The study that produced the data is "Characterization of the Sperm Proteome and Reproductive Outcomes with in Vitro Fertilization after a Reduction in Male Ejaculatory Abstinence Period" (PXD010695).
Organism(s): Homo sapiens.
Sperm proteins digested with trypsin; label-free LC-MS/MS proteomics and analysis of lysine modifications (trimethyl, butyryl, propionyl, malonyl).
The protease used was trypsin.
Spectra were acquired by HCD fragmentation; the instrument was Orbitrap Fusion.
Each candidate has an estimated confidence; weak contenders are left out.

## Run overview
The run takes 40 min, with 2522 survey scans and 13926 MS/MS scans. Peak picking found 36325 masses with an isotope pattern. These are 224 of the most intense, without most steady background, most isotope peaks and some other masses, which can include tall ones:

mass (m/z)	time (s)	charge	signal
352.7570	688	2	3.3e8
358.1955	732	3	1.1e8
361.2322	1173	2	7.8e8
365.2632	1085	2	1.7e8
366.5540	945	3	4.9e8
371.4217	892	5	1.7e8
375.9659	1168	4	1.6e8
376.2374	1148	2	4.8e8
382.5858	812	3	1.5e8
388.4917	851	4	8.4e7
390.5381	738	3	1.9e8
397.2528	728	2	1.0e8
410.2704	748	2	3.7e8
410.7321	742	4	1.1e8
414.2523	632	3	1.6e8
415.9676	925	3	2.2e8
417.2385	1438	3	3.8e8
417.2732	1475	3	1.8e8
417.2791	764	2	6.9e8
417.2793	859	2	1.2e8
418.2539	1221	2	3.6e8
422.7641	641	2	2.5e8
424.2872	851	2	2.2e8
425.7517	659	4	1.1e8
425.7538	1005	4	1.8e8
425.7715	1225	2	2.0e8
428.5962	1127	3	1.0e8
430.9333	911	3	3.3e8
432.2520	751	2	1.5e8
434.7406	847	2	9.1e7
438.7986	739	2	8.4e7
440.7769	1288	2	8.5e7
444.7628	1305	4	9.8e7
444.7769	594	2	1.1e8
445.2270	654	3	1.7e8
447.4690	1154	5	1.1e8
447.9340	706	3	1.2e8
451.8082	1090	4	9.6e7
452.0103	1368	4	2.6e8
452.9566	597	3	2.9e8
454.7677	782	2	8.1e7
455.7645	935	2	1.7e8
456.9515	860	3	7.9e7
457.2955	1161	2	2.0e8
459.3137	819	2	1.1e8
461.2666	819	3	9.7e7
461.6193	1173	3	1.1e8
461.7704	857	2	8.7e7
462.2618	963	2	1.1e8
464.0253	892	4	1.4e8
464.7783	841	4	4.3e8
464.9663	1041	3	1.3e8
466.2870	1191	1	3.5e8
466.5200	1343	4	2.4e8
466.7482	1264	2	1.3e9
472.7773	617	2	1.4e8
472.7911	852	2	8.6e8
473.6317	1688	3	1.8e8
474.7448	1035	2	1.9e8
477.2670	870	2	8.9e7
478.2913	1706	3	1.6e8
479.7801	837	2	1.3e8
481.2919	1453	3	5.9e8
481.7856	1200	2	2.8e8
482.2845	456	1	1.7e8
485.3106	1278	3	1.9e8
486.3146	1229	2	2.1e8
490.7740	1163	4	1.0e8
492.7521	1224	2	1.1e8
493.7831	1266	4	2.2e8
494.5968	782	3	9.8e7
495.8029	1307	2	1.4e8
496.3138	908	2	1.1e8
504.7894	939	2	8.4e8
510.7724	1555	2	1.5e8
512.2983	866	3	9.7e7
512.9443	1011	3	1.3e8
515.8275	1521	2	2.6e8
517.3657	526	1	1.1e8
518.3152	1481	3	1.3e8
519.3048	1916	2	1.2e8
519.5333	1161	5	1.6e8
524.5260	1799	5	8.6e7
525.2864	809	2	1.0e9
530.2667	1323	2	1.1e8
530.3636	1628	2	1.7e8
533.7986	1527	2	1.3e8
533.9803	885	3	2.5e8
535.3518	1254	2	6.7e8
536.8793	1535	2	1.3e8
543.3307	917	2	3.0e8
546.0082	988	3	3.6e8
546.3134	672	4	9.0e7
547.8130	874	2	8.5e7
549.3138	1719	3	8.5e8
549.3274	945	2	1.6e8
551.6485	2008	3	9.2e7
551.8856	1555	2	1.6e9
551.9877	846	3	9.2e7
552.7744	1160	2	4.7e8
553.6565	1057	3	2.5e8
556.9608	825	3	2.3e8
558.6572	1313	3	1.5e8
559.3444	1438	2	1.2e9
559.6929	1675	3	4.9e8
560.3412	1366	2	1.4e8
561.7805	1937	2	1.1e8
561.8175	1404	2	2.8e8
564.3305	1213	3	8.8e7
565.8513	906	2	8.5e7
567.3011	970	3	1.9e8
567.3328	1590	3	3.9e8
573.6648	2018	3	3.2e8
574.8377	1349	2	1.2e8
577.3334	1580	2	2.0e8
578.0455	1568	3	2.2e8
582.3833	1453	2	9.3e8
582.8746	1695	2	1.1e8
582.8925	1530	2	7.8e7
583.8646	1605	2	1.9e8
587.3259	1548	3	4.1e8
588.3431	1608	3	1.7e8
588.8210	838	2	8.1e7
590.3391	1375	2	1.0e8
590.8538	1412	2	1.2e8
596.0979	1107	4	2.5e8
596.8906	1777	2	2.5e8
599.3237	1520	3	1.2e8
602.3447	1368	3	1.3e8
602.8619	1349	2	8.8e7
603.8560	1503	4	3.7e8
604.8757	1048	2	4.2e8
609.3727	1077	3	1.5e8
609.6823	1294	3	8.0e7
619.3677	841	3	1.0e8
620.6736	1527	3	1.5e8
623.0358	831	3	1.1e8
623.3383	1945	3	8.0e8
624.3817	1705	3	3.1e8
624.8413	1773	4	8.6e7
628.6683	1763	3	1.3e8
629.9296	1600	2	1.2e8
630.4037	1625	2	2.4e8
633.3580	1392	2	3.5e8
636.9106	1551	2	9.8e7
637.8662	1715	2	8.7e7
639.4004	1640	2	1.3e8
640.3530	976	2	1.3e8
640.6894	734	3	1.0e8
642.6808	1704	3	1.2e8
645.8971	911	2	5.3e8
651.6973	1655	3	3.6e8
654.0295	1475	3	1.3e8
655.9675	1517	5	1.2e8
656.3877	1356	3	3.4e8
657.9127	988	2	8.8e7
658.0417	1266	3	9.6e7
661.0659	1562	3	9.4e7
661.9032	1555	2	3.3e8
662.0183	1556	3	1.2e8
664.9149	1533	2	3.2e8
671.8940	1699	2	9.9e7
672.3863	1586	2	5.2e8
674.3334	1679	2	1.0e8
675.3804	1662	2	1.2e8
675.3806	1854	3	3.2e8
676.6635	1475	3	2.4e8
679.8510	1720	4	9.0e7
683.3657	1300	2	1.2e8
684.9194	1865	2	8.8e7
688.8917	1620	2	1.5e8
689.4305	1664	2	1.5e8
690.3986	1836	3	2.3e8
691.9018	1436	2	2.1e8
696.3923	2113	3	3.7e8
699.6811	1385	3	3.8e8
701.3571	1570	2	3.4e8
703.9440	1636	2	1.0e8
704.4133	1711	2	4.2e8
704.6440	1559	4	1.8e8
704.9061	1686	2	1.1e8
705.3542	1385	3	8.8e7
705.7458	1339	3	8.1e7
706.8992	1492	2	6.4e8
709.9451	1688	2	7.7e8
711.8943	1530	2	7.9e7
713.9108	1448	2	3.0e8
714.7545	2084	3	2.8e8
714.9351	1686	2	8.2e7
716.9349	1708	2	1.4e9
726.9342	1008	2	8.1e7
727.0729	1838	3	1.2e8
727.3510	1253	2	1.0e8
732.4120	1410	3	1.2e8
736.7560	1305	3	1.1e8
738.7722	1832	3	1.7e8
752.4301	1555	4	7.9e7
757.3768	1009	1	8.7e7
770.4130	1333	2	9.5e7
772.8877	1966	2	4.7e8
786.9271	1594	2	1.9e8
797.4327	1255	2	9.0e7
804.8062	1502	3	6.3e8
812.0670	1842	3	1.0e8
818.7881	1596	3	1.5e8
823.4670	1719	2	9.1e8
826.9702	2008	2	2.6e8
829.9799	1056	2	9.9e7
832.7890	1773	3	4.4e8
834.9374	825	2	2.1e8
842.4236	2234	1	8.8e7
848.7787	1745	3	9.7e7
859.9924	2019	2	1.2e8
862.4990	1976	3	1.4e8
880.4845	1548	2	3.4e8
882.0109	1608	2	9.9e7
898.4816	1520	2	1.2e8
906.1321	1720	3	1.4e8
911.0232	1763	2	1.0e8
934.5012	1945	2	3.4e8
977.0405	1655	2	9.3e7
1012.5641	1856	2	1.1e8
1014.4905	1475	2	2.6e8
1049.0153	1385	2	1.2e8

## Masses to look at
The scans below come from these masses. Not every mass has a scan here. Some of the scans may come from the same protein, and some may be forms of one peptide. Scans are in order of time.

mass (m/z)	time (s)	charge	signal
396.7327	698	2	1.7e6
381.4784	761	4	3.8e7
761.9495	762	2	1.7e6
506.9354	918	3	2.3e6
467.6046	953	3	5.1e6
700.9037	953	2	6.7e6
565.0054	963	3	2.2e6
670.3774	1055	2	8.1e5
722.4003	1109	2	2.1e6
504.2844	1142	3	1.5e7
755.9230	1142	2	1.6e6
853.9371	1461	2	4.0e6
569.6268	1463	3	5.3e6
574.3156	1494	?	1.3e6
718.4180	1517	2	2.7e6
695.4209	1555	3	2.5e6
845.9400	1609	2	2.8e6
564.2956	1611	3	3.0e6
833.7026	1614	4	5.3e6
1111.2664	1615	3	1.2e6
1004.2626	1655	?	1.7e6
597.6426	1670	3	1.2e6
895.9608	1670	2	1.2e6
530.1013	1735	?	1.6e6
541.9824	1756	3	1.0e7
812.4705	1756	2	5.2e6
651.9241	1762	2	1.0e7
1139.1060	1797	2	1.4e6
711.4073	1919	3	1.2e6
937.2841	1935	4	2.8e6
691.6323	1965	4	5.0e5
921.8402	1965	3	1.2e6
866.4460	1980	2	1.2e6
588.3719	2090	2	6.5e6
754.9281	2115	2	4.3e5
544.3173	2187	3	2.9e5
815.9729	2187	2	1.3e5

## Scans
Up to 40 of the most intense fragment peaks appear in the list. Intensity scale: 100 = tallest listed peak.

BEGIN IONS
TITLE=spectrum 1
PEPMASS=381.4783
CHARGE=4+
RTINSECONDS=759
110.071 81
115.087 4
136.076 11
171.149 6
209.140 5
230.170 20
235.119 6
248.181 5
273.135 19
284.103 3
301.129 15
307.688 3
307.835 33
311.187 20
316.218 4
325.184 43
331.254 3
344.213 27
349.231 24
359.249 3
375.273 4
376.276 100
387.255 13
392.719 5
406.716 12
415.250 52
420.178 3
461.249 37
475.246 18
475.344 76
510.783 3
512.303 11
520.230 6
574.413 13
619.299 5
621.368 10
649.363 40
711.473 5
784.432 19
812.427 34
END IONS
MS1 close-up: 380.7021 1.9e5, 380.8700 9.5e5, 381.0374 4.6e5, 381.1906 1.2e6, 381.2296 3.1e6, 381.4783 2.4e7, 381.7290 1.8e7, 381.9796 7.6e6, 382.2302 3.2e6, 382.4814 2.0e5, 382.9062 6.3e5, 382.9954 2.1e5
Proposed peptides:
#1 (tmt)-NAPHYHVVK(tmt) (confidence 0.99)
Matched peaks: y(1) 376.276, Imm-H 110.071, y(2) 475.344, b(2) 415.250, b(4)++ 325.184, b(4) 649.363, b(5) 812.427, b(1) 344.213, intact tag 230.170, a(5) 784.432, int(HY-CO) 273.135, b(6)++ 475.246, int(HY) 301.129, y(3) 574.413, a(2) 387.255, b(5)++ 406.716, Imm-Y 136.076, b(3) 512.303, a(4) 621.368, int(PH) 235.119, y(4) 711.473, a(1) 316.218, y(1)-NH3 359.249

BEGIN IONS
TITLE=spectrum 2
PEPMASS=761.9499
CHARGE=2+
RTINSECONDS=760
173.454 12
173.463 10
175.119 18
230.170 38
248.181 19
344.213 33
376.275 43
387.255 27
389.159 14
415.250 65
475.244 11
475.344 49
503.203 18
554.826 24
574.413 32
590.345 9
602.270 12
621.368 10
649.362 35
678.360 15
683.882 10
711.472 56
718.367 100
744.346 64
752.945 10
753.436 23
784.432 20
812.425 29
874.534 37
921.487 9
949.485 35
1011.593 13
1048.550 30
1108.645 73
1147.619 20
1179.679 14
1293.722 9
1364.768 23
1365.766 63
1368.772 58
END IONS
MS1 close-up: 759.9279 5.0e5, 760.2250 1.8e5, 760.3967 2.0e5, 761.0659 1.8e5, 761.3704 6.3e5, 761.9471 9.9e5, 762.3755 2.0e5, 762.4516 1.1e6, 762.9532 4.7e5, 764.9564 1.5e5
Same neutral mass as scan 1, at another charge and at about the same time. Shared peaks include that scan's b(2), b(4), b(5), b(6)++, y(1), y(2), y(3) and y(4).
Proposed peptides:
#1 (tmt)-NAPHYHVVK(tmt) (confidence 0.99)
Matched peaks: y(7) 1108.645, b(2) 415.250, y(4) 711.472, y(2) 475.344, y(1) 376.275, intact tag 230.170, y(5) 874.534, b(6) 949.485, b(4) 649.362, b(1) 344.213, y(3) 574.413, b(7) 1048.550, b(5) 812.425, a(2) 387.255, y(7)++ 554.826, prec-NH3++ 753.436, b(8) 1147.619, a(5) 784.432, y(8) 1179.679, y(6) 1011.593, b(6)++ 475.244, prec-H2O++ 752.945, a(4) 621.368, a(6) 921.487, y(8)++ 590.345

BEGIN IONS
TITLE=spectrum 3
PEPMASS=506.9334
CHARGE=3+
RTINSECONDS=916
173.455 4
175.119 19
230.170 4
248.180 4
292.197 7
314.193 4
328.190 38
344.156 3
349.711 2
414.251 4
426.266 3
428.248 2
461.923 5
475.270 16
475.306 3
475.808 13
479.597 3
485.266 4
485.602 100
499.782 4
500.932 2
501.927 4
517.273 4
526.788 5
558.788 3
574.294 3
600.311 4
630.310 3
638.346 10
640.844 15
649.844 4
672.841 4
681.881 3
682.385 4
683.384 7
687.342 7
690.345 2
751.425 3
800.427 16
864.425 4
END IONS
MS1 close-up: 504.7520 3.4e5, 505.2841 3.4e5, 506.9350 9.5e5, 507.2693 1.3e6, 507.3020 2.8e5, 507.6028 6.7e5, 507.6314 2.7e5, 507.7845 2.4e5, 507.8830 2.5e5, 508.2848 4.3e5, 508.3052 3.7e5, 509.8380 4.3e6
Proposed peptides:
#1 (tmt)-RGPDLSM(ox)NLDR (confidence 0.99)
Matched peaks: prec-CH4SO+++ 485.602, b(4)++ 328.190, y(1) 175.119, y(7)-CH4SO 800.427, b(4)-NH3 638.346, y(6)-CH4SO 687.342, y(4) 517.273, y(7) 864.425, b(10)++ 672.841, y(5)-CH4SO 600.311, intact tag 230.170, b(8)++ 558.788, b(2)-NH3 426.266, b(5)-NH3 751.425, prec-H2O+++ 500.932, b(6)++ 428.248

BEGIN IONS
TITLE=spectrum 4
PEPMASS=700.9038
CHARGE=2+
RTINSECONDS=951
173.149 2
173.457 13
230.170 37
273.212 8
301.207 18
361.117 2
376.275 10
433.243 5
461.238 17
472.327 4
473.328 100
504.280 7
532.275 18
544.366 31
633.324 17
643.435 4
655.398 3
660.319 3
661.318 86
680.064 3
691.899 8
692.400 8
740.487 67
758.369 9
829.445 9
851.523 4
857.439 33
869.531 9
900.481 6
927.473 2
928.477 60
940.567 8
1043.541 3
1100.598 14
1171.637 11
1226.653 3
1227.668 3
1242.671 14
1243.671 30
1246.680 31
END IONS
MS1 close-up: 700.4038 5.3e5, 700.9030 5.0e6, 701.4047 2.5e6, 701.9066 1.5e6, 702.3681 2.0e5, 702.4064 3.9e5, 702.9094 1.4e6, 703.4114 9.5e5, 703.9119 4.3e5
Proposed peptides:
#1 (tmt)-AC(cam)AEPVAPK(tmt) (confidence 0.99)
Matched peaks: y(2) 473.328, b(4) 661.318, y(5) 740.487, b(7) 928.477, intact tag 230.170, b(6) 857.439, y(3) 544.366, b(3) 532.275, b(1) 301.207, b(2) 461.238, a(4) 633.324, y(8) 1100.598, y(1) 376.275, y(6) 869.531, b(5) 758.369, a(6) 829.445, prec-H2O++ iso1 692.400, y(7) 940.567, prec-H2O++ 691.899, a(1) 273.212, a(3) 504.280, a(7) 900.481, a(2) 433.243, y(6)-H2O 851.523, y(4) 643.435, int(C(cam)AE) 361.117

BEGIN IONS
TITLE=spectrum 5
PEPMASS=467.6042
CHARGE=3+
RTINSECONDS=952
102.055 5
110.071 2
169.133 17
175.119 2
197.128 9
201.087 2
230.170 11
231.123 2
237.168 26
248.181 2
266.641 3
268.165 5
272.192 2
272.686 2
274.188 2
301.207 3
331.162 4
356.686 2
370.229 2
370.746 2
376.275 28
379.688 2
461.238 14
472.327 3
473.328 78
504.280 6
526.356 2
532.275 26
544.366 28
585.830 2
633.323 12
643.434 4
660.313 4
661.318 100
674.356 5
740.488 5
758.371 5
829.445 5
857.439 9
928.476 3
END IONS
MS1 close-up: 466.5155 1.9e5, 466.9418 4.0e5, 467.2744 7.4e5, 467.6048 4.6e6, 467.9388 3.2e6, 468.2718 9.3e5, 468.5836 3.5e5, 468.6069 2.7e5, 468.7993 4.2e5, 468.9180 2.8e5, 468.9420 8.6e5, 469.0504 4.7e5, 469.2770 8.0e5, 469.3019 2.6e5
Same neutral mass as scan 4, at another charge and at about the same time. The peaks in common include that scan's b(5), b(6), b(7), y(1), y(2), y(3), y(4) and y(5).
Proposed peptides:
#1 (tmt)-AC(cam)AEPVAPK(tmt) (confidence 0.99)
Matched peaks: b(4) 661.318, y(2) 473.328, y(1) 376.275, y(3) 544.366, y(2)++ 237.168, b(3) 532.275, int(PV-CO) 169.133, b(2) 461.238, a(4) 633.323, intact tag 230.170, b(6) 857.439, int(PV) 197.128, a(3) 504.280, Imm-E 102.055, b(5) 758.371, y(5) 740.488, a(6) 829.445, int(PVA) 268.165, y(4) 643.434, b(7) 928.476, b(1) 301.207, y(3)++ 272.686, int(AE) 201.087, y(3)-H2O 526.356, y(5)++ 370.746

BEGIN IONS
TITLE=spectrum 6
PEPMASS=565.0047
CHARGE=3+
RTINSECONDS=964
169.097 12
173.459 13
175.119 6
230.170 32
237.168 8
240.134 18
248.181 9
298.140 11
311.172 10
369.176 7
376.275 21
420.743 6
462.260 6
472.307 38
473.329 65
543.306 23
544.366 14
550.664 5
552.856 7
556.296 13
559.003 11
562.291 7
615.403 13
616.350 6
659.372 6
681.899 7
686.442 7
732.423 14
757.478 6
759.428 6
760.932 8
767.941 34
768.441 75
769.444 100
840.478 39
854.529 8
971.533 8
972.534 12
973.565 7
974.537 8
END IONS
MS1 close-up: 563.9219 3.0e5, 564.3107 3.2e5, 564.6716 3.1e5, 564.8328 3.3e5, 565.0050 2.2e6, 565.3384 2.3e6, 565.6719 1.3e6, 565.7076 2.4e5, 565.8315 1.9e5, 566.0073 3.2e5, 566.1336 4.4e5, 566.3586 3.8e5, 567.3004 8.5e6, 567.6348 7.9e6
Proposed peptides:
#1 (tmt)-TEEEEK(tmt)IK(tmt) (confidence 0.90)
Matched peaks: intact tag 230.170, y(1) 376.275, prec-H2O+++ 559.003, y(7)++ 681.899, y(5)++ 552.856, b(7)++ 659.372

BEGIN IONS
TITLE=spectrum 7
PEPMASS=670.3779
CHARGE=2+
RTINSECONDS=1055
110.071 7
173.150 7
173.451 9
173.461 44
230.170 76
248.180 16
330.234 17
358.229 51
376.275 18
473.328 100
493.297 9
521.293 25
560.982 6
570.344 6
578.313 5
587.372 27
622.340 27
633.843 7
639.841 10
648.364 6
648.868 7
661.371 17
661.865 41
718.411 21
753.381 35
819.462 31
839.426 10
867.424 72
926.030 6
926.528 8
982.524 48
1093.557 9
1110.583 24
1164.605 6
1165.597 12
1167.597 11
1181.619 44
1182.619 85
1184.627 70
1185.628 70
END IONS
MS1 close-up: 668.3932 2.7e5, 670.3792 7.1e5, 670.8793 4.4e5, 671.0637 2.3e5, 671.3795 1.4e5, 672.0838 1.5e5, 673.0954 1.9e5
Proposed peptides:
#1 (tmt)-QYTMNPK(tmt) (confidence 0.99)
Matched peaks: y(2) 473.328, intact tag 230.170, b(5) 867.424, b(1) 358.229, y(6) 982.524, prec-NH3++ 661.865, b(4) 753.381, y(5) 819.462, b(3) 622.340, y(3) 587.372, b(2) 521.293, y(4) 718.411, y(1) 376.275, a(1) 330.234, prec-H2O++ 661.371, a(5) 839.426, a(2) 493.297, y(3)-NH3 570.344

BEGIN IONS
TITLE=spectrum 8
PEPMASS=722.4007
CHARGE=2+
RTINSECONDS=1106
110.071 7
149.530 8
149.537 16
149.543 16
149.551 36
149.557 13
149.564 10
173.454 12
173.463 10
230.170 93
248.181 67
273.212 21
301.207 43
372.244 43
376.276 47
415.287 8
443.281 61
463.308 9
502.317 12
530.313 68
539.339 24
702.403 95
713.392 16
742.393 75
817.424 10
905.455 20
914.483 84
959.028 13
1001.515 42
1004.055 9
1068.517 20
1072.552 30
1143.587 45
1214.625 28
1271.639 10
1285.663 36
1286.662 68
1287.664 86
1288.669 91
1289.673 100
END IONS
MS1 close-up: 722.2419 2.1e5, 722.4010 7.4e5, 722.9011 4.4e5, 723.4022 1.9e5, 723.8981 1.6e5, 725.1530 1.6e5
Proposed peptides:
#1 (tmt)-AAASPDYYK(tmt) (confidence 0.99)
Matched peaks: y(3) 702.403, intact tag 230.170, y(5) 914.483, b(6) 742.393, b(4) 530.313, b(3) 443.281, y(1) 376.276, y(8) 1143.587, b(1) 301.207, b(2) 372.244, y(6) 1001.515, y(7) 1072.552, y(2) 539.339, a(1) 273.212, b(7) 905.455, b(8) 1068.517, prec-H2O++ 713.392, a(4) 502.317, y(4) 817.424, a(3) 415.287

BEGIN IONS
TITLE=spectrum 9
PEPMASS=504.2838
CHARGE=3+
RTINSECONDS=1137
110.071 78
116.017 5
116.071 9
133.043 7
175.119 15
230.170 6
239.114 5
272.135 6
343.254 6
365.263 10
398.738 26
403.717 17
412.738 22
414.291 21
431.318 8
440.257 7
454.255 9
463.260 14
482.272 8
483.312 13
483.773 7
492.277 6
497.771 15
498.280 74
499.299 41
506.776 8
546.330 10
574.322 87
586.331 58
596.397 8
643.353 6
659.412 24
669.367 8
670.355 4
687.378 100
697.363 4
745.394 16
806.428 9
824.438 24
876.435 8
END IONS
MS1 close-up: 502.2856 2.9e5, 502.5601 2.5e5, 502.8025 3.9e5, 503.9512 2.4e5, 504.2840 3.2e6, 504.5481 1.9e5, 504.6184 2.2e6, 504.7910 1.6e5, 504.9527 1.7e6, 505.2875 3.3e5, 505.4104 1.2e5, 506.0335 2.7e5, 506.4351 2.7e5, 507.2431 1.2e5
Proposed peptides:
#1 (tmt)-LAC(cam)IHTSPLNR (confidence 0.99)
Matched peaks: y(6) 687.378, b(3) 574.322, Imm-H 110.071, prec-H2O+++ 498.280, y(5) 586.331, y(4) 499.299, y(7) 824.438, b(5)++ 412.738, b(2) 414.291, y(7)-H2O++ 403.717, y(1) 175.119, b(7)-H2O++ 497.771, b(6)++ 463.260, a(3) 546.330, b(6)-H2O++ 454.255, y(7)-H2O 806.428, y(4)-NH3 482.272, y(6)-H2O 669.367, b(7)++ 506.776, Imm-C(cam) 133.043, intact tag 230.170, b(1) 343.254, y(2)-NH3 272.135, int(HT) 239.114, y(6)-NH3 670.355

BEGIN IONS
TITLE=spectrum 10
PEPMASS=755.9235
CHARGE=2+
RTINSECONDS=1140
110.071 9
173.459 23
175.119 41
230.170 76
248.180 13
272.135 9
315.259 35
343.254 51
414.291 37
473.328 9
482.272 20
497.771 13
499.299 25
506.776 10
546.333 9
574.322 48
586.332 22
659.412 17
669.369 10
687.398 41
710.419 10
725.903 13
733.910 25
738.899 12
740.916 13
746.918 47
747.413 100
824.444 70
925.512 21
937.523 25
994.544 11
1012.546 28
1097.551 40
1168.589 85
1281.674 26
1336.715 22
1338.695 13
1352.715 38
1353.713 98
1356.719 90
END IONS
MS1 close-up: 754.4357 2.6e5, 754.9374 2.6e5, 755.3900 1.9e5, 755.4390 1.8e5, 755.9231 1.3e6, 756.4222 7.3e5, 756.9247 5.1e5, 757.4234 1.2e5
Same neutral mass as scan 9, at another charge and at about the same time. Recurring here: scan 9's b(1), b(2), b(3), b(7)++, y(1), y(4), y(5) and y(7).
Proposed peptides:
#1 (tmt)-LAC(cam)IHTSPLNR (confidence 0.99)
Matched peaks: prec-NH3++ 747.413, y(10) 1168.589, intact tag 230.170, y(7) 824.444, b(1) 343.254, b(3) 574.322, prec-H2O++ 746.918, y(1) 175.119, y(9) 1097.551, b(2) 414.291, a(1) 315.259, b(7) 1012.546, y(4) 499.299, y(8) 937.523, y(5) 586.332, b(10) 1336.715, b(6) 925.512, y(4)-NH3 482.272, b(7)-H2O++ 497.771, y(6)-H2O 669.369, b(7)++ 506.776, a(3) 546.333, Imm-H 110.071, y(2)-NH3 272.135

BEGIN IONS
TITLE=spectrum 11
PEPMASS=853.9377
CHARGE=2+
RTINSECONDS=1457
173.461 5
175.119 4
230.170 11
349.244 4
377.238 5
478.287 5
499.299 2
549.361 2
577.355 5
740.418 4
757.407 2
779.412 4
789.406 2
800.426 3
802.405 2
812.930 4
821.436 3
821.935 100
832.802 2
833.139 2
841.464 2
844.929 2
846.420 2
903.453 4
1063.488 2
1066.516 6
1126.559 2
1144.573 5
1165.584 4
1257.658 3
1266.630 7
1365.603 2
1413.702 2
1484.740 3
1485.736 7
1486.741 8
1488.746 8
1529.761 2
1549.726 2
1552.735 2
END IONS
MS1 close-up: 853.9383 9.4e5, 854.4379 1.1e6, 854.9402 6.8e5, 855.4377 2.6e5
Proposed peptides:
#1 (tmt)-FTVYTSSELQM(ox)R (confidence 0.99)
Matched peaks: prec-CH4SO++ 821.935, intact tag 230.170, y(11)-CH4SO 1266.630, y(9)-CH4SO 1066.516, b(8) 1144.573, b(1) 377.238, b(3) 577.355, b(2) 478.287, y(1) 175.119, y(10)-CH4SO 1165.584, y(8)-CH4SO 903.453, b(4) 740.418, a(1) 349.244, b(9) 1257.658, b(5) 841.464, y(4)-CH4SO 499.299, a(3) 549.361, prec-H2O++ 844.929, y(7)-CH4SO 802.405, b(8)-H2O 1126.559

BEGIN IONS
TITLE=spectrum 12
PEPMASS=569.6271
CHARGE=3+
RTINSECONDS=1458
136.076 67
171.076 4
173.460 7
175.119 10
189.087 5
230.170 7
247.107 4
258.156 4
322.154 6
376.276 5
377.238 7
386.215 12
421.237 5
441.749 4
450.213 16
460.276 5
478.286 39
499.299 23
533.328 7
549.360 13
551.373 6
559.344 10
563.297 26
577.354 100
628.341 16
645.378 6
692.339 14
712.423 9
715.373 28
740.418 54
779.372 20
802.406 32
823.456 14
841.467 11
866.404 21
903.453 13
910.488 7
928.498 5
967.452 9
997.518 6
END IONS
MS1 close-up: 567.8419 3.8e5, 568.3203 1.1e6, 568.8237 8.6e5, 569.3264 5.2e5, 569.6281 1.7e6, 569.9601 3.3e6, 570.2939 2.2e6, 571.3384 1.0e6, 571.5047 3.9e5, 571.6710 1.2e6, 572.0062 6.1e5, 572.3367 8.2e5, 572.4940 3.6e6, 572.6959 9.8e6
The same neutral mass as scan 11, in a different charge state and at about the same time. Shared peaks include scan 11's b(1), b(2), b(3), b(4), b(5) and y(1).
Proposed peptides:
#1 (tmt)-FTVYTSSELQM(ox)R (confidence 0.99)
Matched peaks: b(3) 577.354, Imm-Y 136.076, b(4) 740.418, b(2) 478.286, y(7)-CH4SO 802.406, y(6)-CH4SO 715.373, y(4) 563.297, y(4)-CH4SO 499.299, y(7) 866.404, y(6) 779.372, y(5)-CH4SO 628.341, y(3) 450.213, y(5) 692.339, b(5)-H2O 823.456, y(8)-CH4SO 903.453, a(3) 549.360, y(3)-CH4SO 386.215, b(5) 841.467, b(3)-H2O 559.344, y(1) 175.119, a(4) 712.423, y(8) 967.452, intact tag 230.170, b(6)-H2O 910.488, b(1) 377.238, y(2) 322.154, b(7)-H2O 997.518, int(TS) 189.087, b(2)-H2O 460.276, b(6) 928.498, int(TS-H2O) 171.076, y(2)-CH4SO 258.156

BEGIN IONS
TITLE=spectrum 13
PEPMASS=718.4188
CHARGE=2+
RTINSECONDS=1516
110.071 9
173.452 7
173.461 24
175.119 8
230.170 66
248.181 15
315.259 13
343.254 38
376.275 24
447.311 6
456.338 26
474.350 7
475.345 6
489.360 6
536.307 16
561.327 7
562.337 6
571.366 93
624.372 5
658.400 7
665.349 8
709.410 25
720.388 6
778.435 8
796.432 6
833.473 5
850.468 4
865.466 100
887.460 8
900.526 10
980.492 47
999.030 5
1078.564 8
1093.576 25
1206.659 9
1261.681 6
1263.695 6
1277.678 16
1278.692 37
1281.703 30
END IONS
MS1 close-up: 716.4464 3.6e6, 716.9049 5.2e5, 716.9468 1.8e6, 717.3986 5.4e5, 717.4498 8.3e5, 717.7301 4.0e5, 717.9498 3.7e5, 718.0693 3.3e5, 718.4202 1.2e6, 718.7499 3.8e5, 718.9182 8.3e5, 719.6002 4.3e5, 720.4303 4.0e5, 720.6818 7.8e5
Proposed peptides:
#1 (tmt)-LLN(deam)SLEC(cam)K(tmt) (confidence 0.99)
Matched peaks: y(5) 865.466, b(3) 571.366, intact tag 230.170, y(6) 980.492, b(1) 343.254, b(2) 456.338, y(7) 1093.576, prec-H2O++ 709.410, y(1) 376.275, y(2) 536.307, a(1) 315.259, b(6) 900.526, y(3) 665.349, y(4) 778.435, b(4) 658.400

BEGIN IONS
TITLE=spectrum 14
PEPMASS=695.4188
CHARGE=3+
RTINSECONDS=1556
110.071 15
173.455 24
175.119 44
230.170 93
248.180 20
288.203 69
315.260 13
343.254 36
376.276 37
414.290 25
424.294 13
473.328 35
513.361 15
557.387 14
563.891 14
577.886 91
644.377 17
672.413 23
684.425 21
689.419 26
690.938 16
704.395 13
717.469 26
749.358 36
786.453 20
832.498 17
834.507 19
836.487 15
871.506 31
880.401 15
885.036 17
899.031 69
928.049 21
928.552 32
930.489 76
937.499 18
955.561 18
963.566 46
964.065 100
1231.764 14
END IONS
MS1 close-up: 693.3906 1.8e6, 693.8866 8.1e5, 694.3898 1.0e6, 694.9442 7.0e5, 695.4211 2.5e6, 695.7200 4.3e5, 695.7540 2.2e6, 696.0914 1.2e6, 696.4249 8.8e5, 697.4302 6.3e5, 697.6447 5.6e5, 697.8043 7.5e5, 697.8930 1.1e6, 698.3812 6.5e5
Proposed peptides:
#1 (tmt)-LAVGNIK(tmt)PESLSEIR (confidence 0.99)
Matched peaks: intact tag 230.170, b(7)++ 577.886, y(8) 930.489, y(2) 288.203, b(13)++ 899.031, y(1) 175.119, b(1) 343.254, y(14)++ 871.506, prec-H2O+++ 689.419, b(2) 414.290, b(5) 684.425, y(12)++ 786.453, b(12)++ 834.507, y(9)++ 644.377, b(9)++ 690.938, b(3) 513.361, a(1) 315.260, y(6) 704.395

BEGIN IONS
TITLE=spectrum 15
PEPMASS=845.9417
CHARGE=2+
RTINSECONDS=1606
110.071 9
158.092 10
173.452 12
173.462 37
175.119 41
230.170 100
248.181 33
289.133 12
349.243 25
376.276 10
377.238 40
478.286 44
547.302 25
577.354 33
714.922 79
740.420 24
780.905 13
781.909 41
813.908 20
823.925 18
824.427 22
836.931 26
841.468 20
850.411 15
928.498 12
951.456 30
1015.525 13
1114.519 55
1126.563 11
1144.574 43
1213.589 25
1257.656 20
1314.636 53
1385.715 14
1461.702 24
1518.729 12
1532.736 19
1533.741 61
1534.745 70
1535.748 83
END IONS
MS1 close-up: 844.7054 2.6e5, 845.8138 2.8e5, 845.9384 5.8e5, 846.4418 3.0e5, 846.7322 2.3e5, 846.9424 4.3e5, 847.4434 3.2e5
Against scan 12, this peptide measures about 15.99 Da lighter. Shared peaks include that scan's b(1), b(2), b(3), b(4), b(5), b(6) and y(1). Shifted by that mass: scan 12's y(4) to 547.302, y(7) to 850.411, y(8) to 951.456.
Proposed peptides:
#1 (tmt)-FTVYTSSELQMR (confidence 0.99)
Matched peaks: intact tag 230.170, y(9) 1114.519, y(11) 1314.636, b(2) 478.286, b(8) 1144.574, y(1) 175.119, b(1) 377.238, b(3) 577.354, y(8) 951.456, prec-H2O++ 836.931, a(1) 349.243, y(4) 547.302, y(10) 1213.589, b(4) 740.420, b(9) 1257.656, b(5) 841.468, y(7) 850.411, b(10) 1385.715, b(7) 1015.525, b(6) 928.498, y(2)-NH3 289.133, b(8)-H2O 1126.563, y(1)-NH3 158.092

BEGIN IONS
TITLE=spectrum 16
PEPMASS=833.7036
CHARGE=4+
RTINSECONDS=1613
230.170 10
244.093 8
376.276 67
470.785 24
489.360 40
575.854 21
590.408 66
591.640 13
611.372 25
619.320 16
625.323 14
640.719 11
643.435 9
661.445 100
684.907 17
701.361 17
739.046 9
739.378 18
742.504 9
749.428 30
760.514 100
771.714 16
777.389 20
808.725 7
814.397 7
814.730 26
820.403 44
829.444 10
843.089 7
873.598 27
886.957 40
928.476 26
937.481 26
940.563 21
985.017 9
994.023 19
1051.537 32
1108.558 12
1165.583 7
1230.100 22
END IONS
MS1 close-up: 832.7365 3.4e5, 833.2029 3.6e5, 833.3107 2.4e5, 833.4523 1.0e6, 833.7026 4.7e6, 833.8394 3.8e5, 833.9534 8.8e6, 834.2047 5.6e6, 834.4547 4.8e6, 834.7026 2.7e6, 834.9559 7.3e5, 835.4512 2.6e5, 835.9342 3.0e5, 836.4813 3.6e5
Proposed peptides:
#1 (tmt)-K(tmt)ESHPLAFEC(cam)DTLDNNEIVATIK(tmt) (confidence 0.99)
Matched peaks: y(5) 760.514, y(4) 661.445, y(1) 376.276, y(3) 590.408, b(17)+++ 820.403, y(2) 489.360, b(11)++ 886.957, b(14)++ 1051.537, b(9)++ 749.428, y(6) 873.598, b(12)++ 937.481, b(12)-H2O++ 928.476, b(7)++ 611.372, b(4)++ 470.785, b(17)++ 1230.100, b(4) 940.563, b(6)++ 575.854, b(16)+++ 777.389, b(13)++ 994.023, b(15)+++ 739.378, b(8)++ 684.907, b(14)+++ 701.361, b(12)+++ 625.323, b(11)+++ 591.640, b(15)++ 1108.558, intact tag 230.170, b(10)++ 829.444, y(5)-H2O 742.504, b(13)-H2O++ 985.017, y(4)-H2O 643.435, int(NE) 244.093, b(16)++ 1165.583

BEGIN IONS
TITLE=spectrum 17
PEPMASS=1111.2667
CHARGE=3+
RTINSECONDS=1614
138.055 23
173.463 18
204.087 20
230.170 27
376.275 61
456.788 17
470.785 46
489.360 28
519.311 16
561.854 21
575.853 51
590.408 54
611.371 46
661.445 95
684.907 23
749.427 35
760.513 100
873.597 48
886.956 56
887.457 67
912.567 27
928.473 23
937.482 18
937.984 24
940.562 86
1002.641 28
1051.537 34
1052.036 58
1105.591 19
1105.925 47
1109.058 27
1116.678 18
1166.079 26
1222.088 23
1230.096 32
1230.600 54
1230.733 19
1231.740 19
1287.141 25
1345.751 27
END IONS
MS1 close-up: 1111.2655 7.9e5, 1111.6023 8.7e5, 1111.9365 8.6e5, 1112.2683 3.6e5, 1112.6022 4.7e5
Same neutral mass as scan 16, in a different charge state and at about the same time. Recurring here: that scan's b(14)++, b(17)++, y(1), y(2), y(3), y(4), y(5) and y(6).
Proposed peptides:
#1 (tmt)-K(tmt)ESHPLAFEC(cam)DTLDNNEIVATIK(tmt) (confidence 0.99)
Matched peaks: y(5) 760.513, y(4) 661.445, b(4) 940.562, b(11)++ iso1 887.457, y(1) 376.275, b(14)++ iso1 1052.036, b(11)++ 886.956, b(17)++ iso1 1230.600, y(3) 590.408, b(6)++ 575.853, y(6) 873.597, prec-NH3+++ iso1 1105.925, b(7)++ 611.371, b(4)++ 470.785, b(9)++ 749.427, b(14)++ 1051.537, b(17)++ 1230.096, y(7) 1002.641, y(2) 489.360, a(4) 912.567, intact tag 230.170, y(10) 1345.751, b(12)++ iso1 937.984, b(8)++ 684.907, b(12)-H2O++ 928.473, y(9) iso1 1231.740, y(9) 1230.733, prec-NH3+++ 1105.591, b(12)++ 937.482, y(8) 1116.678, b(5)++ 519.311

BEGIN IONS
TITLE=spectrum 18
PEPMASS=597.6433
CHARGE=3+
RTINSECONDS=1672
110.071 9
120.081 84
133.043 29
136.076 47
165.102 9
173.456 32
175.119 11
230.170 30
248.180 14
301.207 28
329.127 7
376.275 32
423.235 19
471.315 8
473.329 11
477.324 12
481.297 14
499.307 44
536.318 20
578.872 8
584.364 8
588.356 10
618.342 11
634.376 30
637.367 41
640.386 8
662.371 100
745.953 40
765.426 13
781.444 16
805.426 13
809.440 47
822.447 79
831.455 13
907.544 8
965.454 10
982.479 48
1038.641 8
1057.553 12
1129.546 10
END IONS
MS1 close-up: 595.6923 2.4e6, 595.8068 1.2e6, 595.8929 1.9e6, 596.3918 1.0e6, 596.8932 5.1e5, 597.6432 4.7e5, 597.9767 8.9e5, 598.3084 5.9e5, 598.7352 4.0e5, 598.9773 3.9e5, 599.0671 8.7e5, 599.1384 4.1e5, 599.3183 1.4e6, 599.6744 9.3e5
Proposed peptides:
#1 (tmt)-APTYFC(cam)GQTLTFR (confidence 0.99)
Matched peaks: b(4) 662.371, Imm-F 120.081, y(7) 822.447, y(8) 982.479, b(5) 809.440, Imm-Y 136.076, b(3) 499.307, y(5) 637.367, intact tag 230.170, a(4) 634.376, Imm-C(cam) 133.043, b(1) 301.207, y(4) 536.318, y(3) 423.235, a(5) 781.444, b(3)-H2O 481.297, y(6) 765.426, y(7)-NH3 805.426, y(1) 175.119, y(9) 1129.546, y(8)-NH3 965.454, a(3) 471.315

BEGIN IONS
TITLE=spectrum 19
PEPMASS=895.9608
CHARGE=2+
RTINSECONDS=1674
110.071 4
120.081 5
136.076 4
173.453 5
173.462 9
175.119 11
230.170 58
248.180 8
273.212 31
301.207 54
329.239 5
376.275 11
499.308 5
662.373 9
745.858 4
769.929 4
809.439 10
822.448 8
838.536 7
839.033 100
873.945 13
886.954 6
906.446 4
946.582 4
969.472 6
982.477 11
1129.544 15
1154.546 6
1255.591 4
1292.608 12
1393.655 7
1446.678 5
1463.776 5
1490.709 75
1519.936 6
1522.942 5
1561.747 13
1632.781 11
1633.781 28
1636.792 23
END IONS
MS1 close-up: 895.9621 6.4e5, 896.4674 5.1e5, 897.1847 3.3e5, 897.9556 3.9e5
Same neutral mass as scan 18, at another charge and at about the same time. Shared peaks include scan 18's b(1), b(3), b(4), b(5), y(1), y(7), y(8) and y(9).
Proposed peptides:
#1 (tmt)-APTYFC(cam)GQTLTFR (confidence 0.99)
Matched peaks: y(12) 1490.709, intact tag 230.170, b(1) 301.207, a(1) 273.212, y(9) 1129.544, y(10) 1292.608, y(8) 982.477, y(1) 175.119, b(5) 809.439, b(4) 662.373, y(7) 822.448, y(11) 1393.655, b(6) 969.472, prec-H2O++ 886.954, b(8) 1154.546, Imm-F 120.081, b(3) 499.308, b(9) 1255.591, Imm-Y 136.076, y(12)++ 745.858

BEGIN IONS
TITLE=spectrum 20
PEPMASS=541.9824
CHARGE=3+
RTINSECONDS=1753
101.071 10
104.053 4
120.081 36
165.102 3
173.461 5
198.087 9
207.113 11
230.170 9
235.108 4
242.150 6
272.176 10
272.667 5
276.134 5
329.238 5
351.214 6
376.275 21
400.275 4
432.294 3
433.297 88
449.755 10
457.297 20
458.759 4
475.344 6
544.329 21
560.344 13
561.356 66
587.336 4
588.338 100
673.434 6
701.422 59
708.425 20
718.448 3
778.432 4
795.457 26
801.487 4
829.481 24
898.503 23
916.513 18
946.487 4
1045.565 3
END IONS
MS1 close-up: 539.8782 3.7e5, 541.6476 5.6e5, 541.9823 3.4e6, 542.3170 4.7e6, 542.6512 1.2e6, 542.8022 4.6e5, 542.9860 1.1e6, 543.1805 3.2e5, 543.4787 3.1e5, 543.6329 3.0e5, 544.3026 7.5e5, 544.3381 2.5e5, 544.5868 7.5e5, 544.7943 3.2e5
Proposed peptides:
#1 (tmt)-VAGMLQSFQGK(tmt) (confidence 0.99)
Matched peaks: b(4) 588.338, y(2) 433.297, y(3) 561.356, b(5) 701.422, Imm-F 120.081, y(5) 795.457, b(6) 829.481, b(7)-H2O 898.503, y(3)-NH3 544.329, y(1) 376.275, b(3) 457.297, y(4) 708.425, b(7) 916.513, a(4) 560.344, int(SF-CO) 207.113, Imm-Q 101.071, intact tag 230.170, int(LQ) 242.150, b(1) 329.238, int(FQ) 276.134, y(3)-NH3++ 272.667, y(5)-NH3 778.432, b(2) 400.275, a(6) 801.487, int(SF) 235.108, Imm-M 104.053, b(8)-H2O 1045.565

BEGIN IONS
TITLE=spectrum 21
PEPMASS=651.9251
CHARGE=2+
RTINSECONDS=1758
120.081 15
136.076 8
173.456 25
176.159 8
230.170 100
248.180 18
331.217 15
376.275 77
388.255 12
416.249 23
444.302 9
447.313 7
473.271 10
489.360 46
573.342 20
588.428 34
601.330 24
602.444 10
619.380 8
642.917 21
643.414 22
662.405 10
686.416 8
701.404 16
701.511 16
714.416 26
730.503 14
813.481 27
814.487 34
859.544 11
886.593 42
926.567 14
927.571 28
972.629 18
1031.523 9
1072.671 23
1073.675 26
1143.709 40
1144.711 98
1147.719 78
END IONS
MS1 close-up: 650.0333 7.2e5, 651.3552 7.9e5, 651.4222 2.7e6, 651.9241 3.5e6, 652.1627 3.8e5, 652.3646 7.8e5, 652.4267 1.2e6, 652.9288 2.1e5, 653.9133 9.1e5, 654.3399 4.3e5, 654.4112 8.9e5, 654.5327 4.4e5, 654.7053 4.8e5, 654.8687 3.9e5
Proposed peptides:
#1 (tmt)-TLEQLLK(tmt) (confidence 0.99)
Matched peaks: intact tag 230.170, y(1) 376.275, y(2) 489.360, b(5) 814.487, b(6) 927.571, prec-NH3++ 643.414, prec-H2O++ 642.917, b(3) 573.342, y(6) 972.629, b(4) 701.404, b(1) 331.217, y(4) 730.503, y(5) 859.544, y(3) 602.444, b(2) 444.302
Likely co-fragmented peptide: (tmt)-WGQIVLK(tmt) (2+), giving b(2) 473.271, y(3) 588.428, b(3) 601.330, y(4) 701.511, b(4) 714.416, b(5) 813.481, y(6) 886.593, b(6) 926.567

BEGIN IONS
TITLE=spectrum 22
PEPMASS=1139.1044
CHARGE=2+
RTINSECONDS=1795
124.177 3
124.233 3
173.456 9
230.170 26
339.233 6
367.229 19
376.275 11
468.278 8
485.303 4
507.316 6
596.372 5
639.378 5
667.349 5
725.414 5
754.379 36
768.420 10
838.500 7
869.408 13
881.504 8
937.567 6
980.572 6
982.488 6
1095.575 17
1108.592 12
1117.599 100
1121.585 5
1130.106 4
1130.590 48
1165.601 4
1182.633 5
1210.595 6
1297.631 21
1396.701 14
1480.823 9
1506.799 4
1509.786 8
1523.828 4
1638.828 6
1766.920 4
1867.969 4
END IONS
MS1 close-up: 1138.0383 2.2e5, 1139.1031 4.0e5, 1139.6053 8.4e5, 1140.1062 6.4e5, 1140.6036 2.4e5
Proposed peptides: no reliable match

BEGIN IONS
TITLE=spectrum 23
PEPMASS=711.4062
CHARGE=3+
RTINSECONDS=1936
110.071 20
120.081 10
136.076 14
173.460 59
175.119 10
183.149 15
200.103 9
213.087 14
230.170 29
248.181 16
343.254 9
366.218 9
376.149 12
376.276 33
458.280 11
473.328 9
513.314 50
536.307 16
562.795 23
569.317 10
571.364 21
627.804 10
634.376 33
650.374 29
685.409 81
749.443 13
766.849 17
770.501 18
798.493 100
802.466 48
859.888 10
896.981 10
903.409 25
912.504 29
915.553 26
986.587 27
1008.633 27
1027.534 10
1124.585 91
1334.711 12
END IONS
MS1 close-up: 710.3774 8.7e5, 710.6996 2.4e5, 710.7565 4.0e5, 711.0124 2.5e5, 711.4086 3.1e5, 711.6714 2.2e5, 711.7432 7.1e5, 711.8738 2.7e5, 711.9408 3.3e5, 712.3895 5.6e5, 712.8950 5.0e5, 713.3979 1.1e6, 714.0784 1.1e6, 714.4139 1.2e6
Proposed peptides:
#1 (tmt)-LLN(deam)NLPLPDYVHPQLR (confidence 0.95)
Matched peaks: b(5) 798.493, y(9) 1124.585, b(4) 685.409, y(4) 513.314, y(7) 912.504, y(5) 650.374, intact tag 230.170, b(7) 1008.633, y(9)++ 562.795, b(3) 571.364, Imm-H 110.071, a(5) 770.501, Imm-Y 136.076, int(PD) 213.087, y(6) 749.443, y(11) 1334.711, int(PDY) 376.149, y(1) 175.119, y(8) 1027.534, b(1) 343.254

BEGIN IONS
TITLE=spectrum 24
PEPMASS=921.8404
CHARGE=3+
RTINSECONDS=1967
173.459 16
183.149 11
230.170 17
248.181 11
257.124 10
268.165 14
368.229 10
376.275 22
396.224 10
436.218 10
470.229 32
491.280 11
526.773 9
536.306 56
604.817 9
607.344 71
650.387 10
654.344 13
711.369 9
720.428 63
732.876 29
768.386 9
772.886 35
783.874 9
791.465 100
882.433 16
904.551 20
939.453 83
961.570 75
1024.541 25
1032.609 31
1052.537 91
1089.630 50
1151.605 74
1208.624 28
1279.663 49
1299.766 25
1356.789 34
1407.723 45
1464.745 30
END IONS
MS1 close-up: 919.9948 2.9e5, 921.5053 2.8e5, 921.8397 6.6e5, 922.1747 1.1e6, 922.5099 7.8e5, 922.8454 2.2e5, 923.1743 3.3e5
Proposed peptides:
#1 (tmt)-NFYGGNGIVGAQGPLGAGIALAC(cam)K(tmt) (confidence 0.99)
Matched peaks: y(5) 791.465, b(8) 1052.537, b(7) 939.453, y(7) 961.570, b(9) 1151.605, y(3) 607.344, y(4) 720.428, y(2) 536.306, y(9) 1089.630, b(11) 1279.663, b(12) 1407.723, y(12) 1356.789, y(8) 1032.609, b(13) 1464.745, b(10) 1208.624, a(8) 1024.541, y(11) 1299.766, y(1) 376.275, y(6) 904.551, intact tag 230.170, b(6) 882.433, int(GPL) 268.165, b(3) 654.344, b(2) 491.280, int(QGPL) 396.224, int(GAQ) 257.124, y(11)++ 650.387, b(5) 768.386, b(4) 711.369

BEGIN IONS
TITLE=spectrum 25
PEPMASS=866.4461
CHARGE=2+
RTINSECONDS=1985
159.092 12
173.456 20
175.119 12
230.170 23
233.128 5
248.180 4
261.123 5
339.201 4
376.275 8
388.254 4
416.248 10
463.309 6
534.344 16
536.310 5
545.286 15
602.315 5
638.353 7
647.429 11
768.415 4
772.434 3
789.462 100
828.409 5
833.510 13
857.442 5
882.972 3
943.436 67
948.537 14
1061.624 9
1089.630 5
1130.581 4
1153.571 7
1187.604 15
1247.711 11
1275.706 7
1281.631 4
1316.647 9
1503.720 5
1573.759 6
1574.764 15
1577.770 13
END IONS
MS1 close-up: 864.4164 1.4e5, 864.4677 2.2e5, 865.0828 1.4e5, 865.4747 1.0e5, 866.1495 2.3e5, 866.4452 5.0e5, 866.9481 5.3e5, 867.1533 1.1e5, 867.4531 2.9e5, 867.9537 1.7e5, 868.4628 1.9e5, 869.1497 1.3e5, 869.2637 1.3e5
Proposed peptides:
#1 (tmt)-WEGPEDPLQYLR (confidence 0.90)
Matched peaks: y(6) 789.462, b(6) 943.436, intact tag 230.170, b(2) 545.286, y(10) 1187.604, Imm-W 159.092, y(1) 175.119, b(1) 416.248, y(11) 1316.647, b(8) 1153.571, b(3) 602.315, prec-H2O++ 857.442, b(5) 828.409, int(PLQ) 339.201, b(9) 1281.631, y(9) 1130.581, a(1) 388.254, y(6)-NH3 772.434

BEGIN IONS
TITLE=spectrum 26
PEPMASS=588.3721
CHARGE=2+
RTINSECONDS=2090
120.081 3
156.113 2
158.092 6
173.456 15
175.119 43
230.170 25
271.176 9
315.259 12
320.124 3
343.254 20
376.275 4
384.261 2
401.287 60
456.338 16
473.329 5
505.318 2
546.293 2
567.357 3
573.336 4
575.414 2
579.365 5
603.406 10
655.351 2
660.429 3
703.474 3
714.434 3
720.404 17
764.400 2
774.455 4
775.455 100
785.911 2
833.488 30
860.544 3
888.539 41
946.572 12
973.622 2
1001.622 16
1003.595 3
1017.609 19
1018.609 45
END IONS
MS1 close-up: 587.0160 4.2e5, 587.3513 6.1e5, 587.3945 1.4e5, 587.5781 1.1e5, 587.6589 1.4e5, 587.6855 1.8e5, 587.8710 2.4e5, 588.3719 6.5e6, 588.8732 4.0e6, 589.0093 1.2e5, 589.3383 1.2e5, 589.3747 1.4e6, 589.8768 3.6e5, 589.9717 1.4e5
Proposed peptides:
#1 (tmt)-LLFGDLLR (confidence 0.99)
Matched peaks: b(5) 775.455, y(3) 401.287, y(1) 175.119, b(6) 888.539, y(7) 833.488, intact tag 230.170, b(1) 343.254, y(6) 720.404, b(7) 1001.622, b(2) 456.338, a(1) 315.259, b(3) 603.406, y(2)-NH3 271.176, y(1)-NH3 158.092, prec-H2O++ 579.365, y(5) 573.336, a(6) 860.544, b(4) 660.429, int(FGD) 320.124, Imm-F 120.081, y(3)-NH3 384.261, a(7) 973.622, a(3) 575.414

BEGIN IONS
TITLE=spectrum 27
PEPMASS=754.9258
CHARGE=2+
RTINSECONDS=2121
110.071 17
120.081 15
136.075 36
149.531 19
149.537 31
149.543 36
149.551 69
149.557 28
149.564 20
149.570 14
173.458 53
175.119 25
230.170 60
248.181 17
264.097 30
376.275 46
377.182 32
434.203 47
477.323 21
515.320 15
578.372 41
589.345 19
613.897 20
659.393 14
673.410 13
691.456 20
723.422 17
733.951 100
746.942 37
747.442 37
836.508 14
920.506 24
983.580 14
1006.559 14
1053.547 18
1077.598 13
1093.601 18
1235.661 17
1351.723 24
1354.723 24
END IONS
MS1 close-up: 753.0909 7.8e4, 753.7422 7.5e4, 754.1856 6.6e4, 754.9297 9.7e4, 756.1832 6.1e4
Proposed peptides:
#1 (tmt)-WVYLEPIFGR (confidence 0.90)
Matched peaks: intact tag 230.170, Imm-Y 136.075, y(1) 175.119, b(5) 920.506, y(5) 589.345, y(9) 1093.601, Imm-F 120.081, b(2) 515.320

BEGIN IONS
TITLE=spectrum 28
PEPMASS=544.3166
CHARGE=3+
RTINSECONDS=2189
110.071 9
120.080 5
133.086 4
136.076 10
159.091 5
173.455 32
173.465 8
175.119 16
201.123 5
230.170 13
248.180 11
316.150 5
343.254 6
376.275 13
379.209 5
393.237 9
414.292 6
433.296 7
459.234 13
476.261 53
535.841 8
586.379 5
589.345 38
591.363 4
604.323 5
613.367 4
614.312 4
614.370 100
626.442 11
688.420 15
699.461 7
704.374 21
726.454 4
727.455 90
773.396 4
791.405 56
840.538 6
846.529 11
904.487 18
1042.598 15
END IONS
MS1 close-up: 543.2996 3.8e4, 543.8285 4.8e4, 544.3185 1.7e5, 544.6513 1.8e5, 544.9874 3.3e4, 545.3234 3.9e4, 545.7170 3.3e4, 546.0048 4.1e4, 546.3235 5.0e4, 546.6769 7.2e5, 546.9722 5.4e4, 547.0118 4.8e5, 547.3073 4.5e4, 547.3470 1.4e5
Proposed peptides:
#1 (tmt)-IAEALLSDLPGFR (confidence 0.99)
Matched peaks: b(4) 614.370, b(5) 727.455, y(7) 791.405, y(4) 476.261, y(5) 589.345, y(6) 704.374, y(8) 904.487, y(1) 175.119, b(8) 1042.598, y(4)-NH3 459.234, intact tag 230.170, a(5) 699.461, b(6) 840.538, b(1) 343.254, b(2) 414.292, int(LSD) 316.150, Imm-F 120.080, a(4) 586.379, y(3) 379.209, int(LS) 201.123, y(7)-H2O 773.396

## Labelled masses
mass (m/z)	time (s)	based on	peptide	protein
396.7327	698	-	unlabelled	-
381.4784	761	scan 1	(tmt)-NAPHYHVVK(tmt)	ARMC12 (or a close relative)
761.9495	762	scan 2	(tmt)-NAPHYHVVK(tmt)	ARMC12 (or a close relative)
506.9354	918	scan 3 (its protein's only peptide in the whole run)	(tmt)-RGPDLSM(ox)NLDR	TSKS (rests on one peptide)
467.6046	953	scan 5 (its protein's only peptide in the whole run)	(tmt)-AC(cam)AEPVAPK(tmt)	PIERCE1 (rests on one peptide)
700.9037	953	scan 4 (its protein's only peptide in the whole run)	(tmt)-AC(cam)AEPVAPK(tmt)	PIERCE1 (rests on one peptide)
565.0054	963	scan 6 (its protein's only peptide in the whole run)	(tmt)-TEEEEK(tmt)IK(tmt)	UCHL3 (rests on one peptide)
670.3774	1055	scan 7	(tmt)-QYTMNPK(tmt)	DYNC2H1
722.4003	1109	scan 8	(tmt)-AAASPDYYK(tmt)	PDHA2
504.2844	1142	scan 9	(tmt)-LAC(cam)IHTSPLNR	SPACA1
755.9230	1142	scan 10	(tmt)-LAC(cam)IHTSPLNR	SPACA1
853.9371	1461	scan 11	(tmt)-FTVYTSSELQM(ox)R	SPACA1
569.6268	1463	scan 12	(tmt)-FTVYTSSELQM(ox)R	SPACA1
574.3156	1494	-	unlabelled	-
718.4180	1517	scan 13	(tmt)-LLN(deam)SLEC(cam)K(tmt)	ARMC12 (or a close relative)
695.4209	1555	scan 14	(tmt)-LAVGNIK(tmt)PESLSEIR	DYNC2H1
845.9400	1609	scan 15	(tmt)-FTVYTSSELQMR	SPACA1
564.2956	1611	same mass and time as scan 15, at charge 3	(tmt)-FTVYTSSELQMR	SPACA1
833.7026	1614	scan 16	(tmt)-K(tmt)ESHPLAFEC(cam)DTLDNNEIVATIK(tmt)	SPACA1
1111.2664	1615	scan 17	(tmt)-K(tmt)ESHPLAFEC(cam)DTLDNNEIVATIK(tmt)	SPACA1
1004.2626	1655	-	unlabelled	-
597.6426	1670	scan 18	(tmt)-APTYFC(cam)GQTLTFR	CRLF3
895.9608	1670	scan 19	(tmt)-APTYFC(cam)GQTLTFR	CRLF3
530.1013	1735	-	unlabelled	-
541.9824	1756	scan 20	(tmt)-VAGMLQSFQGK(tmt)	NDUFS1
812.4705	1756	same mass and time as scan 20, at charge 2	(tmt)-VAGMLQSFQGK(tmt)	NDUFS1
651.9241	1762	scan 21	(tmt)-TLEQLLK(tmt)	DYNC2H1
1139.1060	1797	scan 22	unlabelled	-
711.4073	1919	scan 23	(tmt)-LLN(deam)NLPLPDYVHPQLR	ARMC12 (or a close relative)
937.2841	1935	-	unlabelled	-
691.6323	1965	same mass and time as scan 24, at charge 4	(tmt)-NFYGGNGIVGAQGPLGAGIALAC(cam)K(tmt)	PDHA2
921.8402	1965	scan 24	(tmt)-NFYGGNGIVGAQGPLGAGIALAC(cam)K(tmt)	PDHA2
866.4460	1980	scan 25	(tmt)-WEGPEDPLQYLR	DYNC2H1
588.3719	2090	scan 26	(tmt)-LLFGDLLR	DYNC2H1
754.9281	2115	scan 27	(tmt)-WVYLEPIFGR	DYNC2H1
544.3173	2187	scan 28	(tmt)-IAEALLSDLPGFR	DYNC2H1
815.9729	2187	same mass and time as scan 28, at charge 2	(tmt)-IAEALLSDLPGFR	DYNC2H1

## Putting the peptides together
- Scans 1, 2, 13 and 23: 3 peptides of Isoform 2 of Armadillo repeat-containing protein 12 (ARMC12, Q5T9G4-2). These scans cover residues 100-107, 200-215 and 290-298 of its 367 residues. Each could also come from a close relative.
- Scans 7, 14, 21, 25, 26, 27 and 28: 7 peptides of Cytoplasmic dynein 2 heavy chain 1 (DYNC2H1, Q8NCM8). These scans cover residues 502-514, 1228-1235, 1349-1358, 1510-1516, 2005-2011, 2990-3004 and 4131-4142 of its 4307 residues.
- Scans 8 and 24: 2 peptides of Pyruvate dehydrogenase E1 component subunit alpha, testis-specific form, mitochondrial (PDHA2, P29803). These scans cover residues 157-180 and 234-242 of its 388 residues.
- Scans 9, 10, 11, 12, 15, 16 and 17: 3 peptides of Sperm acrosome membrane-associated protein 1 (SPACA1, Q9HBV2). These scans cover residues 136-146 and 174-208 of its 294 residues.